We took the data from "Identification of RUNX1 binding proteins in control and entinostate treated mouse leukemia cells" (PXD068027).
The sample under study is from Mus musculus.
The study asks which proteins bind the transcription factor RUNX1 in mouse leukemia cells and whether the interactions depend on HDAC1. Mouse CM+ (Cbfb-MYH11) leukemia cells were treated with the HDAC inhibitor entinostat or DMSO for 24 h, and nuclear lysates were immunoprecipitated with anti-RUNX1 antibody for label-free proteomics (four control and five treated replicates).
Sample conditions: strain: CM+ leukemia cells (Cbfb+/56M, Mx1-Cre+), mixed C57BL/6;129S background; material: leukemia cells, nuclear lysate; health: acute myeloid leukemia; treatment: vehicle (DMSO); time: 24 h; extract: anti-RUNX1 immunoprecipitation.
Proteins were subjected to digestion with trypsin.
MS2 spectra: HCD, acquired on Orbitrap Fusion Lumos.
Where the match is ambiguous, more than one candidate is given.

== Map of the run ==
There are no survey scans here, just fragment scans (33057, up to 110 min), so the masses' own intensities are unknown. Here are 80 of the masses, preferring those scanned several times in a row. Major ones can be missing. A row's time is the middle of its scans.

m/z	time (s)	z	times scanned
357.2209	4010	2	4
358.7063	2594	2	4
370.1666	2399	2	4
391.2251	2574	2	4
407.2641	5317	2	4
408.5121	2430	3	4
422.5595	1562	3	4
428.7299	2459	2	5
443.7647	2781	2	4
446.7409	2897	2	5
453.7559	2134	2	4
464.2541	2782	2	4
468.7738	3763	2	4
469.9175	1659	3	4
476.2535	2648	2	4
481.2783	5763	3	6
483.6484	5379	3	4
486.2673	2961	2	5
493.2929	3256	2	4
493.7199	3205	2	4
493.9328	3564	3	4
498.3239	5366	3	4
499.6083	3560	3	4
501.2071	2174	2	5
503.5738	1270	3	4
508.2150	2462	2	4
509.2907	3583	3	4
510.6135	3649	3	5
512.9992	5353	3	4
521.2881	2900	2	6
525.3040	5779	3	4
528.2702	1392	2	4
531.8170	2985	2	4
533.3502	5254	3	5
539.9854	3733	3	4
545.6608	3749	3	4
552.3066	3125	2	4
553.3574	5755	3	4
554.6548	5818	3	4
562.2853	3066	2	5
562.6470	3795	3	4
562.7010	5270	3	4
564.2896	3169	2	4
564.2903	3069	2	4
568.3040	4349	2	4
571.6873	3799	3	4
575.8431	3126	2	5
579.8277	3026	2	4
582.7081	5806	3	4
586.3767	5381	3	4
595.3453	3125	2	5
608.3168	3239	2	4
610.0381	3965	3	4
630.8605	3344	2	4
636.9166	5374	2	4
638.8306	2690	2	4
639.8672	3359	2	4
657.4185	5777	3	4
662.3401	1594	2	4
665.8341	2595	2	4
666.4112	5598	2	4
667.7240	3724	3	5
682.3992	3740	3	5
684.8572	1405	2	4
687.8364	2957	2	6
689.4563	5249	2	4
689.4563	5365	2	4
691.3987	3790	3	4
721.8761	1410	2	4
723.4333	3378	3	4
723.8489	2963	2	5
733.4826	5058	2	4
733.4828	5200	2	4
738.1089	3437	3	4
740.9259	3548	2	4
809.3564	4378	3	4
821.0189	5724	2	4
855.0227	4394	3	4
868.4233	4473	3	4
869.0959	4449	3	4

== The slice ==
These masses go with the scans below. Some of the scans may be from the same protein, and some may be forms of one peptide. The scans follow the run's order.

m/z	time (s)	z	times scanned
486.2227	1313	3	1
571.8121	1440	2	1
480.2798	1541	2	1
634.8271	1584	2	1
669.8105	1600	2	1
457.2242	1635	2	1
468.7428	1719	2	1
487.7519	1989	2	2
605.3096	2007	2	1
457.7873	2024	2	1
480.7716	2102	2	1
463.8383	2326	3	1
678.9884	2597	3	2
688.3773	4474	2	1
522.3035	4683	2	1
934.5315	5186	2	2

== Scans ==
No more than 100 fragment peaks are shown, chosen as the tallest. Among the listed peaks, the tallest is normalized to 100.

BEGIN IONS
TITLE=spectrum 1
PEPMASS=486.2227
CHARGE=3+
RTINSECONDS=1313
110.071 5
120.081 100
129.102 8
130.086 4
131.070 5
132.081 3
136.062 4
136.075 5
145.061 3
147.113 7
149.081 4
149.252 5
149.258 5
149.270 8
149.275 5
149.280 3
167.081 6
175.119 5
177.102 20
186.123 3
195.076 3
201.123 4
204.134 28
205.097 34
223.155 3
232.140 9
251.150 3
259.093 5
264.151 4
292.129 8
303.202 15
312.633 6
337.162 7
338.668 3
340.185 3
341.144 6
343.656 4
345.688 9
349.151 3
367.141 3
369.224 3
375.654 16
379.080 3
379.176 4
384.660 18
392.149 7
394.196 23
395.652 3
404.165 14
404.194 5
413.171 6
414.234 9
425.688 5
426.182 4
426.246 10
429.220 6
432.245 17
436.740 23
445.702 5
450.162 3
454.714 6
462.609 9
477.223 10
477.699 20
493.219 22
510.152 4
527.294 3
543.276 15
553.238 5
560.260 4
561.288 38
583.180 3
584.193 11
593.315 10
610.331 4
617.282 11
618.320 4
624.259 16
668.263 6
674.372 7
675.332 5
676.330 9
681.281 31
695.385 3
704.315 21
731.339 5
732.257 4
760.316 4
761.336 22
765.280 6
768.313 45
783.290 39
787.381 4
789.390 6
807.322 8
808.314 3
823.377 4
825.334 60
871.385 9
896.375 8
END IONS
ID: AQHSEDDLEEVGK
Confidence in the match: 99%
Close rivals: none close
Ion assignments: 110.071 -> Imm-H, 129.102 -> y_1-H2O, 130.086 -> y_1-NH3, 147.113 -> y_1, 186.123 -> y_2-H2O, 204.134 -> y_2, 303.202 -> y_3, 337.162 -> b_3, 392.149 -> b_7 2+, 414.234 -> y_4-H2O, 432.245 -> y_4, 543.276 -> y_5-H2O, 553.238 -> b_5, 561.288 -> y_5, 668.263 -> b_6, 674.372 -> y_6, 765.280 -> b_7-H2O, 783.290 -> b_7, 896.375 -> b_8
Looks chimeric with: FGSGMNM[+15.9949]GR [z=2] - 175.119 -> y_1, 205.097 -> b_2, 232.140 -> y_2, 292.129 -> b_3, 349.151 -> b_4, 379.176 -> y_3, 493.219 -> y_4, 624.259 -> y_5, 681.281 -> y_6, 768.313 -> y_7, 825.334 -> y_8

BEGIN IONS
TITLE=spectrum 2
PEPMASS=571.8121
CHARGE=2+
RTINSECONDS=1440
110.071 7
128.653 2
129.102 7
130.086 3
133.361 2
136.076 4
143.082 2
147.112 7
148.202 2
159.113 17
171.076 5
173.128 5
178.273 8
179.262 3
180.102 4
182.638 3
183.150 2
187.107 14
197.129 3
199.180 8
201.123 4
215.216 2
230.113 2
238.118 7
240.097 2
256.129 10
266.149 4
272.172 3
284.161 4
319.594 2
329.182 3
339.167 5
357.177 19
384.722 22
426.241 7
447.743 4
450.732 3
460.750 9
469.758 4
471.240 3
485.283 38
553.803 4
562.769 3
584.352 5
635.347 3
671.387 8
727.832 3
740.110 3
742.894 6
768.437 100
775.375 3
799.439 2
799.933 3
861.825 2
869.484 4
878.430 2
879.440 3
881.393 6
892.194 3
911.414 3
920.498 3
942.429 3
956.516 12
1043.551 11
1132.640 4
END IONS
ID: VSSTPSVPAAAR
Confidence in the match: 99%
Close rivals: none close
Ion assignments: 143.082 -> int AA, 159.113 -> a_2, 187.107 -> b_2, 197.129 -> int VP, 256.129 -> b_3-H2O, 266.149 -> int PSV-H2O, 284.161 -> int PSV, 357.177 -> b_4-H2O, 384.722 -> y_8 2+, 426.241 -> y_9-H2O 2+, 469.758 -> y_10-H2O 2+, 485.283 -> y_5, 584.352 -> y_6, 671.387 -> y_7, 768.437 -> y_8, 869.484 -> y_9, 956.516 -> y_10, 1043.551 -> y_11

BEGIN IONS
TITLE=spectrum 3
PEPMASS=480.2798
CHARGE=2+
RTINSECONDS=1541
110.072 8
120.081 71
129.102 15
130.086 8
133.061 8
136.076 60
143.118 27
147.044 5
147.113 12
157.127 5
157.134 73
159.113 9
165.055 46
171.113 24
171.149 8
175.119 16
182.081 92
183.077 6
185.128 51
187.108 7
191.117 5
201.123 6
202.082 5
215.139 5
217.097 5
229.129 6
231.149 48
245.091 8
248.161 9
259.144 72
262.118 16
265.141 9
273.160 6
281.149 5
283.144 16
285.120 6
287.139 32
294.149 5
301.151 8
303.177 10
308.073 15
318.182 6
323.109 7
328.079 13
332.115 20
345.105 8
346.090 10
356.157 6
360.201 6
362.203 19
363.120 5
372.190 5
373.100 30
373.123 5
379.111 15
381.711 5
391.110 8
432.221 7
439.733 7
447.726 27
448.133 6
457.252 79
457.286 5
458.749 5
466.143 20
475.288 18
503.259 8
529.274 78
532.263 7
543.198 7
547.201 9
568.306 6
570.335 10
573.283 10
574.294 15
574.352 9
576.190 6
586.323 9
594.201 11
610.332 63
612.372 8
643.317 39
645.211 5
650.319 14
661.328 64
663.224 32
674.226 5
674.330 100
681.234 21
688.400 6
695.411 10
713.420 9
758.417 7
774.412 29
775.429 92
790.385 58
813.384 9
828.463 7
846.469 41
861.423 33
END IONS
ID: IASNVLNTK
Confidence in the match: 99%
Close rivals: none close
Ion assignments: 129.102 -> y_1-H2O, 130.086 -> y_1-NH3, 147.113 -> y_1, 157.134 -> a_2, 185.128 -> b_2, 248.161 -> y_2, 362.203 -> y_3, 475.288 -> y_4, 574.352 -> y_5, 688.400 -> y_6, 775.429 -> y_7, 828.463 -> y_8-H2O, 846.469 -> y_8

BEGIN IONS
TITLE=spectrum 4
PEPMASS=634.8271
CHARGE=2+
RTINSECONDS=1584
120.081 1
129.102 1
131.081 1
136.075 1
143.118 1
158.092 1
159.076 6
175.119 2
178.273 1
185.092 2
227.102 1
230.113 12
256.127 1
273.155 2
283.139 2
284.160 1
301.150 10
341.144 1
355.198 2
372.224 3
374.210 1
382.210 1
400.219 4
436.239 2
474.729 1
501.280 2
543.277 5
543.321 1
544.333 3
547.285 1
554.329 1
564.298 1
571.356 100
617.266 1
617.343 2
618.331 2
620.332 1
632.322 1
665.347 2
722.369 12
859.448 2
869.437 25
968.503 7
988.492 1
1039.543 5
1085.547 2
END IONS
ID: TGAAVFGTQTTSK
Confidence in the match: 99%
Close rivals: none close
Ion assignments: 120.081 -> Imm-F, 129.102 -> y_1-H2O, 131.081 -> a_2, 159.076 -> b_2, 230.113 -> b_3, 273.155 -> a_4, 283.139 -> b_4-H2O, 301.150 -> b_4, 372.224 -> a_5, 382.210 -> b_5-H2O, 400.219 -> b_5, 436.239 -> y_4, 547.285 -> b_6, 564.298 -> y_5, 665.347 -> y_6, 722.369 -> y_7, 869.437 -> y_8, 968.503 -> y_9, 1039.543 -> y_10

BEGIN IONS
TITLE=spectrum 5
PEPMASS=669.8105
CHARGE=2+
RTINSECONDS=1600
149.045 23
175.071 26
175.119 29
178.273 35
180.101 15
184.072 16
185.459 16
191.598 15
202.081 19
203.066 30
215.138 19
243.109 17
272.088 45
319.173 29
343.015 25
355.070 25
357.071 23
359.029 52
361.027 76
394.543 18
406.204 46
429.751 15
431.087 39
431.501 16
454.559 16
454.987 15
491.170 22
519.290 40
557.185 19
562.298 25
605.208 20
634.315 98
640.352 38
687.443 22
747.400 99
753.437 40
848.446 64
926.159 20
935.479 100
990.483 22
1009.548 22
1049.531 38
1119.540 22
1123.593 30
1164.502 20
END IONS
ID: DSSNSTLDLSGSR
Confidence in the match: 99%
Close rivals: none close
Ion assignments: 175.071 -> a_2, 175.119 -> y_1, 184.072 -> int SN-H2O, 202.081 -> int SN, 203.066 -> b_2, 215.138 -> int TL, 272.088 -> b_3-H2O, 319.173 -> y_3, 406.204 -> y_4, 491.170 -> b_5, 519.290 -> y_5, 634.315 -> y_6, 747.400 -> y_7, 848.446 -> y_8, 935.479 -> y_9, 1049.531 -> y_10, 1164.502 -> b_12

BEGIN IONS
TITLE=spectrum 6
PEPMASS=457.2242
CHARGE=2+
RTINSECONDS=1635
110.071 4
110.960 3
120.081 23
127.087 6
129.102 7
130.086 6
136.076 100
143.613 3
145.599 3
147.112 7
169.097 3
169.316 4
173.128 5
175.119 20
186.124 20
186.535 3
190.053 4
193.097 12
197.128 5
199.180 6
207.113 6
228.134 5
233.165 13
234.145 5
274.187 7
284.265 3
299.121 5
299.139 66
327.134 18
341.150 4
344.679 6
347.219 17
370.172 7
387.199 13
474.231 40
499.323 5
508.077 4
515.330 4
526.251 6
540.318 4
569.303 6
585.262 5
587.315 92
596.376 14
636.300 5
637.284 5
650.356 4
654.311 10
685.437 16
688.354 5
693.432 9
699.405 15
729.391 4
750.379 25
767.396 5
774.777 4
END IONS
ID: YYLSPDR
Confidence in the match: 99%
Close rivals: none close
Ion assignments: 136.076 -> Imm-Y, 175.119 -> y_1, 299.139 -> a_2, 327.134 -> b_2, 370.172 -> y_3-NH3, 387.199 -> y_3, 474.231 -> y_4, 569.303 -> y_5-H2O, 587.315 -> y_5, 750.379 -> y_6

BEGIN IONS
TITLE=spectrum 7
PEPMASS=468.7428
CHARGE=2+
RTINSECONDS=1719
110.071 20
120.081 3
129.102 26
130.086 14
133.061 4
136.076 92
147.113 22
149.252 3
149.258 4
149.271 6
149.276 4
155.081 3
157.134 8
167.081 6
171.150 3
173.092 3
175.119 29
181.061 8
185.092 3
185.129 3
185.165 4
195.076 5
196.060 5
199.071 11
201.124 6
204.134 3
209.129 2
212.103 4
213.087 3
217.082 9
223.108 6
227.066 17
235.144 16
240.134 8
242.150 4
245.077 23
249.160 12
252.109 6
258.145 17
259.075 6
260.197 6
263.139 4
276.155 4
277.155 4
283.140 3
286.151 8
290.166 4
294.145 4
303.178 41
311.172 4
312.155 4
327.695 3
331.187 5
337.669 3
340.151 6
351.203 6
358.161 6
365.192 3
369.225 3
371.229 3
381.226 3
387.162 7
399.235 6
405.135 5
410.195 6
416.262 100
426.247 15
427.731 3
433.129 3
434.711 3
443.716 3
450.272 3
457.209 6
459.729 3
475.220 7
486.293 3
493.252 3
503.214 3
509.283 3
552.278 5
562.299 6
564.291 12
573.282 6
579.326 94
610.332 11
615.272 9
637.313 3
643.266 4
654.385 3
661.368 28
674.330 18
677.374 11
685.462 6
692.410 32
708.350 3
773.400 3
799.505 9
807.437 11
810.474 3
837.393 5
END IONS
ID: EDLYLQR
Confidence in the match: 99%
Close rivals: none close
Ion assignments: 136.076 -> Imm-Y, 175.119 -> y_1, 217.082 -> a_2, 227.066 -> b_2-H2O, 242.150 -> int LQ, 245.077 -> b_2, 249.160 -> int LY-CO, 277.155 -> int LY, 286.151 -> y_2-NH3, 290.166 -> y_4 2+, 303.178 -> y_2, 340.151 -> b_3-H2O, 358.161 -> b_3, 399.235 -> y_3-NH3, 416.262 -> y_3, 503.214 -> b_4-H2O, 562.299 -> y_4-NH3, 579.326 -> y_4, 692.410 -> y_5, 807.437 -> y_6

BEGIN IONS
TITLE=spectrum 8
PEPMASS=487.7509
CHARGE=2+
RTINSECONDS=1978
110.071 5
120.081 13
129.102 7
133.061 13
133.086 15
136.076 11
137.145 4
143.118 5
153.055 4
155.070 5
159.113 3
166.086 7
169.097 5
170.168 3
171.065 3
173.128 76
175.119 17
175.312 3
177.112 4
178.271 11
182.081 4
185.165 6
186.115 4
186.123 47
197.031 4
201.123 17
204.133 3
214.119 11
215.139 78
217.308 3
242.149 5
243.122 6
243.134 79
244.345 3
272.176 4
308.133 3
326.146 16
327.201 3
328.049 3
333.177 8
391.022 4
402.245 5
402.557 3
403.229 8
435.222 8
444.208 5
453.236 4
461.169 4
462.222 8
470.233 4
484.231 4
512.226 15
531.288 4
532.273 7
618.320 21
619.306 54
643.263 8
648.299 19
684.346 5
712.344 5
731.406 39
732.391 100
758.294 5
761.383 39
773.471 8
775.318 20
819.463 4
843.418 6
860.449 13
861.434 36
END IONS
ID: NVLWEEGK
Confidence in the match: 90%
Close rivals: none close
Ion assignments: 129.102 -> y_1-H2O, 186.123 -> a_2, 204.133 -> y_2, 214.119 -> b_2, 327.201 -> b_3, 333.177 -> y_3, 444.208 -> y_4-H2O, 462.222 -> y_4, 648.299 -> y_5, 761.383 -> y_6, 843.418 -> y_7-NH3, 860.449 -> y_7

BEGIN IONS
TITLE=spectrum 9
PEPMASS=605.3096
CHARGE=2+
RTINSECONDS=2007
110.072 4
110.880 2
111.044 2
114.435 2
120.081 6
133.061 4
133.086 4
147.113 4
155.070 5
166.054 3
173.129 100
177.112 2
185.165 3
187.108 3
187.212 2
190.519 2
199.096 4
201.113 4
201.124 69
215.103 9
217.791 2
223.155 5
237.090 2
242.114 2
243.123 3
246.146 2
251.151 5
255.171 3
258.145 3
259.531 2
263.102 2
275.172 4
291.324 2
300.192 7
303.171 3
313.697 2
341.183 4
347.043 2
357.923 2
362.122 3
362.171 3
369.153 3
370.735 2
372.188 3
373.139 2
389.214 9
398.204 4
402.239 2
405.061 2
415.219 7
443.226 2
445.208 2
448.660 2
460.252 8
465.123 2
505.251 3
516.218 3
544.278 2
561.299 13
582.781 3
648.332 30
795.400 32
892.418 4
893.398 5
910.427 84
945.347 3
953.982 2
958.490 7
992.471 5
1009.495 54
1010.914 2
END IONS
ID: SLVDFSTANQK
Confidence in the match: 99%
Close rivals: none close
Ion assignments: 120.081 -> Imm-F, 147.113 -> y_1, 173.129 -> a_2, 187.108 -> int VD-CO, 201.124 -> b_2, 215.103 -> int VD, 258.145 -> y_2-NH3, 263.102 -> int DF, 275.172 -> y_2, 300.192 -> b_3, 362.171 -> int VDF, 372.188 -> y_3-NH3, 389.214 -> y_3, 398.204 -> y_7 2+, 415.219 -> b_4, 443.226 -> y_4-NH3, 460.252 -> y_4, 505.251 -> y_9 2+, 544.278 -> b_5-H2O, 561.299 -> y_5, 648.332 -> y_6, 795.400 -> y_7, 892.418 -> y_8-H2O, 893.398 -> y_8-NH3, 910.427 -> y_8, 992.471 -> y_9-NH3, 1009.495 -> y_9

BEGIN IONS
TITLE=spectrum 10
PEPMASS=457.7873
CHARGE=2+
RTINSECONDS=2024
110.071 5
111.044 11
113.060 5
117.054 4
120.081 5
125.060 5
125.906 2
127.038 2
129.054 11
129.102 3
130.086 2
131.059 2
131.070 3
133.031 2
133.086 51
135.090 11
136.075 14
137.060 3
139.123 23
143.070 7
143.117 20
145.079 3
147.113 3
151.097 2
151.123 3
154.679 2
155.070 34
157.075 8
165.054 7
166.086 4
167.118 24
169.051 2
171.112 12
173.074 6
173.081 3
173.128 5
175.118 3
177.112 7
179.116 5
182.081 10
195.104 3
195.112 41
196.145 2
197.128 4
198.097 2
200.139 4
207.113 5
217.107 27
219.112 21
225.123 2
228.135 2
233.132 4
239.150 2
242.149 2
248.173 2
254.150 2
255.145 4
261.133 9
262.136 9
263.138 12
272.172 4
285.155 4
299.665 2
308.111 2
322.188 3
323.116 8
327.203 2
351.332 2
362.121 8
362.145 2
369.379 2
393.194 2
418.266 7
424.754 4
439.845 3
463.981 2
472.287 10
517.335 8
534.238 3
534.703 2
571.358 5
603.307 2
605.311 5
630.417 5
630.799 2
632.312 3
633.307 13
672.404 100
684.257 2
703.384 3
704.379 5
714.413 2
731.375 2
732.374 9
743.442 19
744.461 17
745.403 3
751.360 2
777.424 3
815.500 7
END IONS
ID: VANIVSAIK
Confidence in the match: 90%
Close rivals: none close
Ion assignments: 129.102 -> y_1-H2O, 130.086 -> y_1-NH3, 143.117 -> a_2, 147.113 -> y_1, 171.112 -> b_2, 285.155 -> b_3, 418.266 -> y_4, 517.335 -> y_5, 630.417 -> y_6, 744.461 -> y_7, 815.500 -> y_8

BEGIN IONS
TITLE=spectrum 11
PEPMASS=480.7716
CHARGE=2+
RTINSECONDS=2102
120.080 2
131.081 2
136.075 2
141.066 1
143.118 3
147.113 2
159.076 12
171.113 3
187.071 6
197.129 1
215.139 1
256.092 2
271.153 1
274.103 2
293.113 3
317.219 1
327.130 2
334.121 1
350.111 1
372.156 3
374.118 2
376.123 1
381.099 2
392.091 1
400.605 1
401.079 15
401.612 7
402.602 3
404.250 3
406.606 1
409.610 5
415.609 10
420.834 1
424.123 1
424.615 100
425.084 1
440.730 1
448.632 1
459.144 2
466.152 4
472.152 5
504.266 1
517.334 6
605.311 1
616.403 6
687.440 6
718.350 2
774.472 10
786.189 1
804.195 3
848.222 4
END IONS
ID: DASAVLSGIK
Confidence in the match: 99%
Close rivals: none close
Ion assignments: 147.113 -> y_1, 159.076 -> a_2, 187.071 -> b_2, 256.092 -> b_3-H2O, 274.103 -> b_3, 317.219 -> y_3, 327.130 -> b_4-H2O, 404.250 -> y_4, 517.334 -> y_5, 616.403 -> y_6, 687.440 -> y_7, 774.472 -> y_8

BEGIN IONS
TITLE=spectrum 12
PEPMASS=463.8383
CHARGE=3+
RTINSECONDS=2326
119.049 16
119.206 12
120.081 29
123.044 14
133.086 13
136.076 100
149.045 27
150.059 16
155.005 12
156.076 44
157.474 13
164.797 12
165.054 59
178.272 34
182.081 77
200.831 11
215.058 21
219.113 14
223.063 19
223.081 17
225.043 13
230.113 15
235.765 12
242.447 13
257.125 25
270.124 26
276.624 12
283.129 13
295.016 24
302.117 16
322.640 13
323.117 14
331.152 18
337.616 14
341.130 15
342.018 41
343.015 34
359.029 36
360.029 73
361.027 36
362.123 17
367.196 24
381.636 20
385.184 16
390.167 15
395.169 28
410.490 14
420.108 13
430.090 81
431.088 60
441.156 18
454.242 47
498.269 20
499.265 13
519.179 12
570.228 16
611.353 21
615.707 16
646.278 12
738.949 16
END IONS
ID: not identified

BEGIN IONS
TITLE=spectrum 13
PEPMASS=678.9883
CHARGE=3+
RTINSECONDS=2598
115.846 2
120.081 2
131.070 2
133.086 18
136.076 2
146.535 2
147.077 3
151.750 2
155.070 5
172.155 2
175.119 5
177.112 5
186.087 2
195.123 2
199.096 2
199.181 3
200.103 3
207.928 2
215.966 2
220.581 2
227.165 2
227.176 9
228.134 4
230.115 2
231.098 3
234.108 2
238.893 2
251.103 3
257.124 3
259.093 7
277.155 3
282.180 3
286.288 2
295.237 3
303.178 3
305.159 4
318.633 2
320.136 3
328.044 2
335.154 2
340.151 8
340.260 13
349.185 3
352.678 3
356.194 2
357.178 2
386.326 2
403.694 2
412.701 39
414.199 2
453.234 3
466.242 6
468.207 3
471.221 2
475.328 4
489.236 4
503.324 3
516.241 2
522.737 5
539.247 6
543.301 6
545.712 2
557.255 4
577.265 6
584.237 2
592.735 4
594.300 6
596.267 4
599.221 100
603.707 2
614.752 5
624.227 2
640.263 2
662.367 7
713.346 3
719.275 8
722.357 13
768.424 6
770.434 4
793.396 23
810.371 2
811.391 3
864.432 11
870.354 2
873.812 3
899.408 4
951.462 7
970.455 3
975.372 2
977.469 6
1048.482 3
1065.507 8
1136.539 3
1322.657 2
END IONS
ID: EEVQAGVDAANSAAQQYQR
Confidence in the match: 99%
Close rivals: none close
Ion assignments: 136.076 -> Imm-Y, 175.119 -> y_1, 228.134 -> int AGV, 230.115 -> int SAA, 231.098 -> a_2, 257.124 -> int QAG, 259.093 -> b_2, 303.178 -> y_2, 340.151 -> b_3-H2O, 356.194 -> int VQAG, 357.178 -> int EVQ, 466.242 -> y_3, 468.207 -> b_4-H2O, 539.247 -> b_5-H2O, 557.255 -> b_5, 594.300 -> y_4, 596.267 -> b_6-H2O, 713.346 -> b_7, 722.357 -> y_5, 793.396 -> y_6, 864.432 -> y_7, 899.408 -> b_9, 951.462 -> y_8, 970.455 -> b_10, 1048.482 -> y_9-NH3, 1065.507 -> y_9, 1136.539 -> y_10

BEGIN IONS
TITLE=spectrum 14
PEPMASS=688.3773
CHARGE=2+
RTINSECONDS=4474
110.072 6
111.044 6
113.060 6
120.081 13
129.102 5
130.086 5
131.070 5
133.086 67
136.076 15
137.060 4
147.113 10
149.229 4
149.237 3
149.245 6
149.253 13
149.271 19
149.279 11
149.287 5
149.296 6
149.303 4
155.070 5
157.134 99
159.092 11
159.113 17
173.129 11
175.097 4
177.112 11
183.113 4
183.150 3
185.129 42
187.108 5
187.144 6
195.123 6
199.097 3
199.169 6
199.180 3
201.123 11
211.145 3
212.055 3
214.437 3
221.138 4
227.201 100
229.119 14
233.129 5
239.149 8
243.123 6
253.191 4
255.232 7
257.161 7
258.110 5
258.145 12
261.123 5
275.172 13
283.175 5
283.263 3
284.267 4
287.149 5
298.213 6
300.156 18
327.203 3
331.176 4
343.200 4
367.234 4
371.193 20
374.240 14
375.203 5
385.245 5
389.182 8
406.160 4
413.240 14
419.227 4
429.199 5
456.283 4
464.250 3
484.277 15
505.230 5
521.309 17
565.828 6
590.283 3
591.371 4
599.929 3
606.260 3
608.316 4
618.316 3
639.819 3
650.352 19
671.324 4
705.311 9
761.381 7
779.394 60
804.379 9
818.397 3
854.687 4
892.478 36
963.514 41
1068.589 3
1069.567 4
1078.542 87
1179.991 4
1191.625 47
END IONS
ID: AIIDAIEEFVQK
Confidence in the match: 99%
Close rivals: none close
Ion assignments: 120.081 -> Imm-F, 129.102 -> y_1-H2O, 130.086 -> y_1-NH3, 147.113 -> y_1, 157.134 -> a_2, 185.129 -> b_2, 201.123 -> int ID-CO, 229.119 -> int ID, 257.161 -> y_2-H2O, 258.145 -> y_2-NH3, 275.172 -> y_2, 298.213 -> b_3, 300.156 -> int IDA, 374.240 -> y_3, 375.203 -> int FVQ, 385.245 -> a_4, 406.160 -> int EEF, 413.240 -> b_4, 429.199 -> int DAIE, 456.283 -> a_5, 484.277 -> b_5, 505.230 -> int EEFV, 521.309 -> y_4, 650.352 -> y_5, 761.381 -> y_6-H2O, 779.394 -> y_6, 892.478 -> y_7, 963.514 -> y_8, 1078.542 -> y_9, 1191.625 -> y_10

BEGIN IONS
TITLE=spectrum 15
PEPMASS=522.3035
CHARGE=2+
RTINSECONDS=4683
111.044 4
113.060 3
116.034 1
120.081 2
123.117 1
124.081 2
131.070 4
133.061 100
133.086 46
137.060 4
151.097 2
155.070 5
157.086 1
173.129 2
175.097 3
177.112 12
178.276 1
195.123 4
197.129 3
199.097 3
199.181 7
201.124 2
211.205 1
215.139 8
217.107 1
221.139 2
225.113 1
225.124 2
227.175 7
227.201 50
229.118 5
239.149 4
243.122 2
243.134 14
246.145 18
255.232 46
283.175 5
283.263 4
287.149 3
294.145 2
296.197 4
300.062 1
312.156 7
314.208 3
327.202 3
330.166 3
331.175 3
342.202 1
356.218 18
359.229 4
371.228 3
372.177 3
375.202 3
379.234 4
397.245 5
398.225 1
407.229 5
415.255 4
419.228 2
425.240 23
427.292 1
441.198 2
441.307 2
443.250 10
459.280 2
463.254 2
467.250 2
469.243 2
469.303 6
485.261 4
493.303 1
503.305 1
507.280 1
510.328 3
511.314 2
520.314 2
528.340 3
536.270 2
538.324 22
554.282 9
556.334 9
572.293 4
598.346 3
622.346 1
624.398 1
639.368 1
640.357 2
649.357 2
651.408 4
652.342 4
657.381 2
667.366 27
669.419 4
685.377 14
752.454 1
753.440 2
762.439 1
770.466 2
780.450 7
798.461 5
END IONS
ID: ELSILELLN
Confidence in the match: 99%
Close rivals: none close
Ion assignments: 116.034 -> y_1-NH3, 133.061 -> y_1, 173.129 -> int LS-CO, 199.181 -> int IL-CO, 201.124 -> int LS, 215.139 -> a_2, 225.124 -> b_2-H2O, 227.175 -> int IL, 229.118 -> y_2-NH3, 243.134 -> b_2, 246.145 -> y_2, 296.197 -> int LSI-H2O, 312.156 -> b_3-H2O, 314.208 -> int LSI, 330.166 -> b_3, 342.202 -> y_3-NH3, 356.218 -> int ILE, 359.229 -> y_3, 415.255 -> a_4, 425.240 -> b_4-H2O, 427.292 -> int LSIL, 443.250 -> b_4, 469.303 -> int ILEL, 528.340 -> a_5, 538.324 -> b_5-H2O, 556.334 -> b_5, 657.381 -> a_6, 667.366 -> b_6-H2O, 685.377 -> b_6, 770.466 -> a_7, 780.450 -> b_7-H2O, 798.461 -> b_7

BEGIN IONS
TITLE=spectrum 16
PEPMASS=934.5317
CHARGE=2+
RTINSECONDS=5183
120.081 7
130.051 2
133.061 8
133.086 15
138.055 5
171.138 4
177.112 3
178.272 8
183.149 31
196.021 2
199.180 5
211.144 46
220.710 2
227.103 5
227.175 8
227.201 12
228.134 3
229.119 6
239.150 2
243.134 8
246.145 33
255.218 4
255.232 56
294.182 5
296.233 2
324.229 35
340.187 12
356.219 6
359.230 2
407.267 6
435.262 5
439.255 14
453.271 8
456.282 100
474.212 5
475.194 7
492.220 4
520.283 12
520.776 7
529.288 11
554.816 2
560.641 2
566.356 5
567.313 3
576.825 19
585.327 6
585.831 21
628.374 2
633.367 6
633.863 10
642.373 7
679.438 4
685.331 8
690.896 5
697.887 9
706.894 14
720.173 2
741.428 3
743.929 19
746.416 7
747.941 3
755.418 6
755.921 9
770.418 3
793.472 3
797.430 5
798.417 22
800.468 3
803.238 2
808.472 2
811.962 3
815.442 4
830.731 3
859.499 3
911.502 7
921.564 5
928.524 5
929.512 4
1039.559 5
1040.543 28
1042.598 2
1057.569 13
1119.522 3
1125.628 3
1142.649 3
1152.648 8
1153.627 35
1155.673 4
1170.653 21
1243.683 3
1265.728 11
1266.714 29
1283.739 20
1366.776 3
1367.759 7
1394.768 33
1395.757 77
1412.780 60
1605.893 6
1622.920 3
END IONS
ID: QPEHPLILELLEPLLN
Confidence in the match: 99%
Close rivals: none close
Ion assignments: 133.061 -> y_1, 183.149 -> int PL-CO, 199.180 -> int LI-CO, 211.144 -> int PL, 227.103 -> int PE, 227.175 -> int LI, 228.134 -> y_2-H2O, 229.119 -> y_2-NH3, 243.134 -> int LE, 246.145 -> y_2, 324.229 -> int PLI, 340.187 -> int LEP, 356.219 -> int ILE, 359.230 -> y_3, 439.255 -> y_4-NH3, 453.271 -> int LLEP, 456.282 -> y_4, 474.212 -> b_4-H2O, 475.194 -> b_4-NH3, 492.220 -> b_4, 520.283 -> b_9-H2O 2+, 520.776 -> b_9-NH3 2+, 529.288 -> b_9 2+, 566.356 -> int PLILE, 567.313 -> y_5-H2O, 576.825 -> b_10-H2O 2+, 585.327 -> y_5, 585.831 -> b_10 2+, 633.367 -> b_11-H2O 2+, 633.863 -> b_11-NH3 2+, 642.373 -> b_11 2+, 679.438 -> int PLILEL, 685.331 -> b_6-NH3, 697.887 -> b_12-H2O 2+, 706.894 -> b_12 2+, 746.416 -> b_13-H2O 2+, 755.418 -> b_13 2+, 755.921 -> b_13 2+ iso1, 797.430 -> b_7-H2O, 798.417 -> b_7-NH3, 811.962 -> b_14 2+, 815.442 -> b_7, 859.499 -> b_15-H2O 2+, 911.502 -> b_8-NH3, 928.524 -> b_8, 1039.559 -> b_9-H2O, 1040.543 -> b_9-NH3, 1057.569 -> b_9, 1152.648 -> b_10-H2O, 1153.627 -> b_10-NH3, 1170.653 -> b_10, 1265.728 -> b_11-H2O, 1266.714 -> b_11-NH3, 1283.739 -> b_11, 1394.768 -> b_12-H2O, 1395.757 -> b_12-NH3, 1412.780 -> b_12, 1605.893 -> b_14-NH3, 1622.920 -> b_14

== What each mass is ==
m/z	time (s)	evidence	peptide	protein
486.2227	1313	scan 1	AQHSEDDLEEVGK	Heatr1
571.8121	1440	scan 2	VSSTPSVPAAAR	Sympk
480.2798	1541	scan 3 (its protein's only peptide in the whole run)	IASNVLNTK	Gtf3c1 (rests on one peptide)
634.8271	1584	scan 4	TGAAVFGTQTTSK	Ranbp2
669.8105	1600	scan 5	DSSNSTLDLSGSR	Zmynd8
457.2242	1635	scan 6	YYLSPDR	Alox5
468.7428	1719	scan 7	EDLYLQR	Smc4
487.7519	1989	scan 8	NVLWEEGK	Sympk
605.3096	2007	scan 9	SLVDFSTANQK	Mybbp1a
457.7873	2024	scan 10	VANIVSAIK	Parp14
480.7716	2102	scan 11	DASAVLSGIK	Parp14
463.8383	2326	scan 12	not assigned	-
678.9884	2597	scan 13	EEVQAGVDAANSAAQQYQR	Iqgap1
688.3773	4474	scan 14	AIIDAIEEFVQK	Parp14
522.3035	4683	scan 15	ELSILELLN	Mybbp1a
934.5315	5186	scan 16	QPEHPLILELLEPLLN	Mybbp1a

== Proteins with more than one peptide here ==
- Scans 2 and 8: 2 peptides of Symplekin (Sympk, Q80X82). These scans cover residues 226-233 and 1185-1196 of its 1288 residues.
- Scans 9, 15 and 16: 3 peptides of Myb-binding protein 1A (Mybbp1a, Q7TPV4). These scans cover residues 419-429, 838-853 and 1079-1087 of its 1344 residues.
- Scans 10, 11 and 14: 3 peptides of Protein mono-ADP-ribosyltransferase PARP14 (Parp14, Q2EMV9). These scans cover residues 384-393, 945-953 and 1357-1368 of its 1817 residues.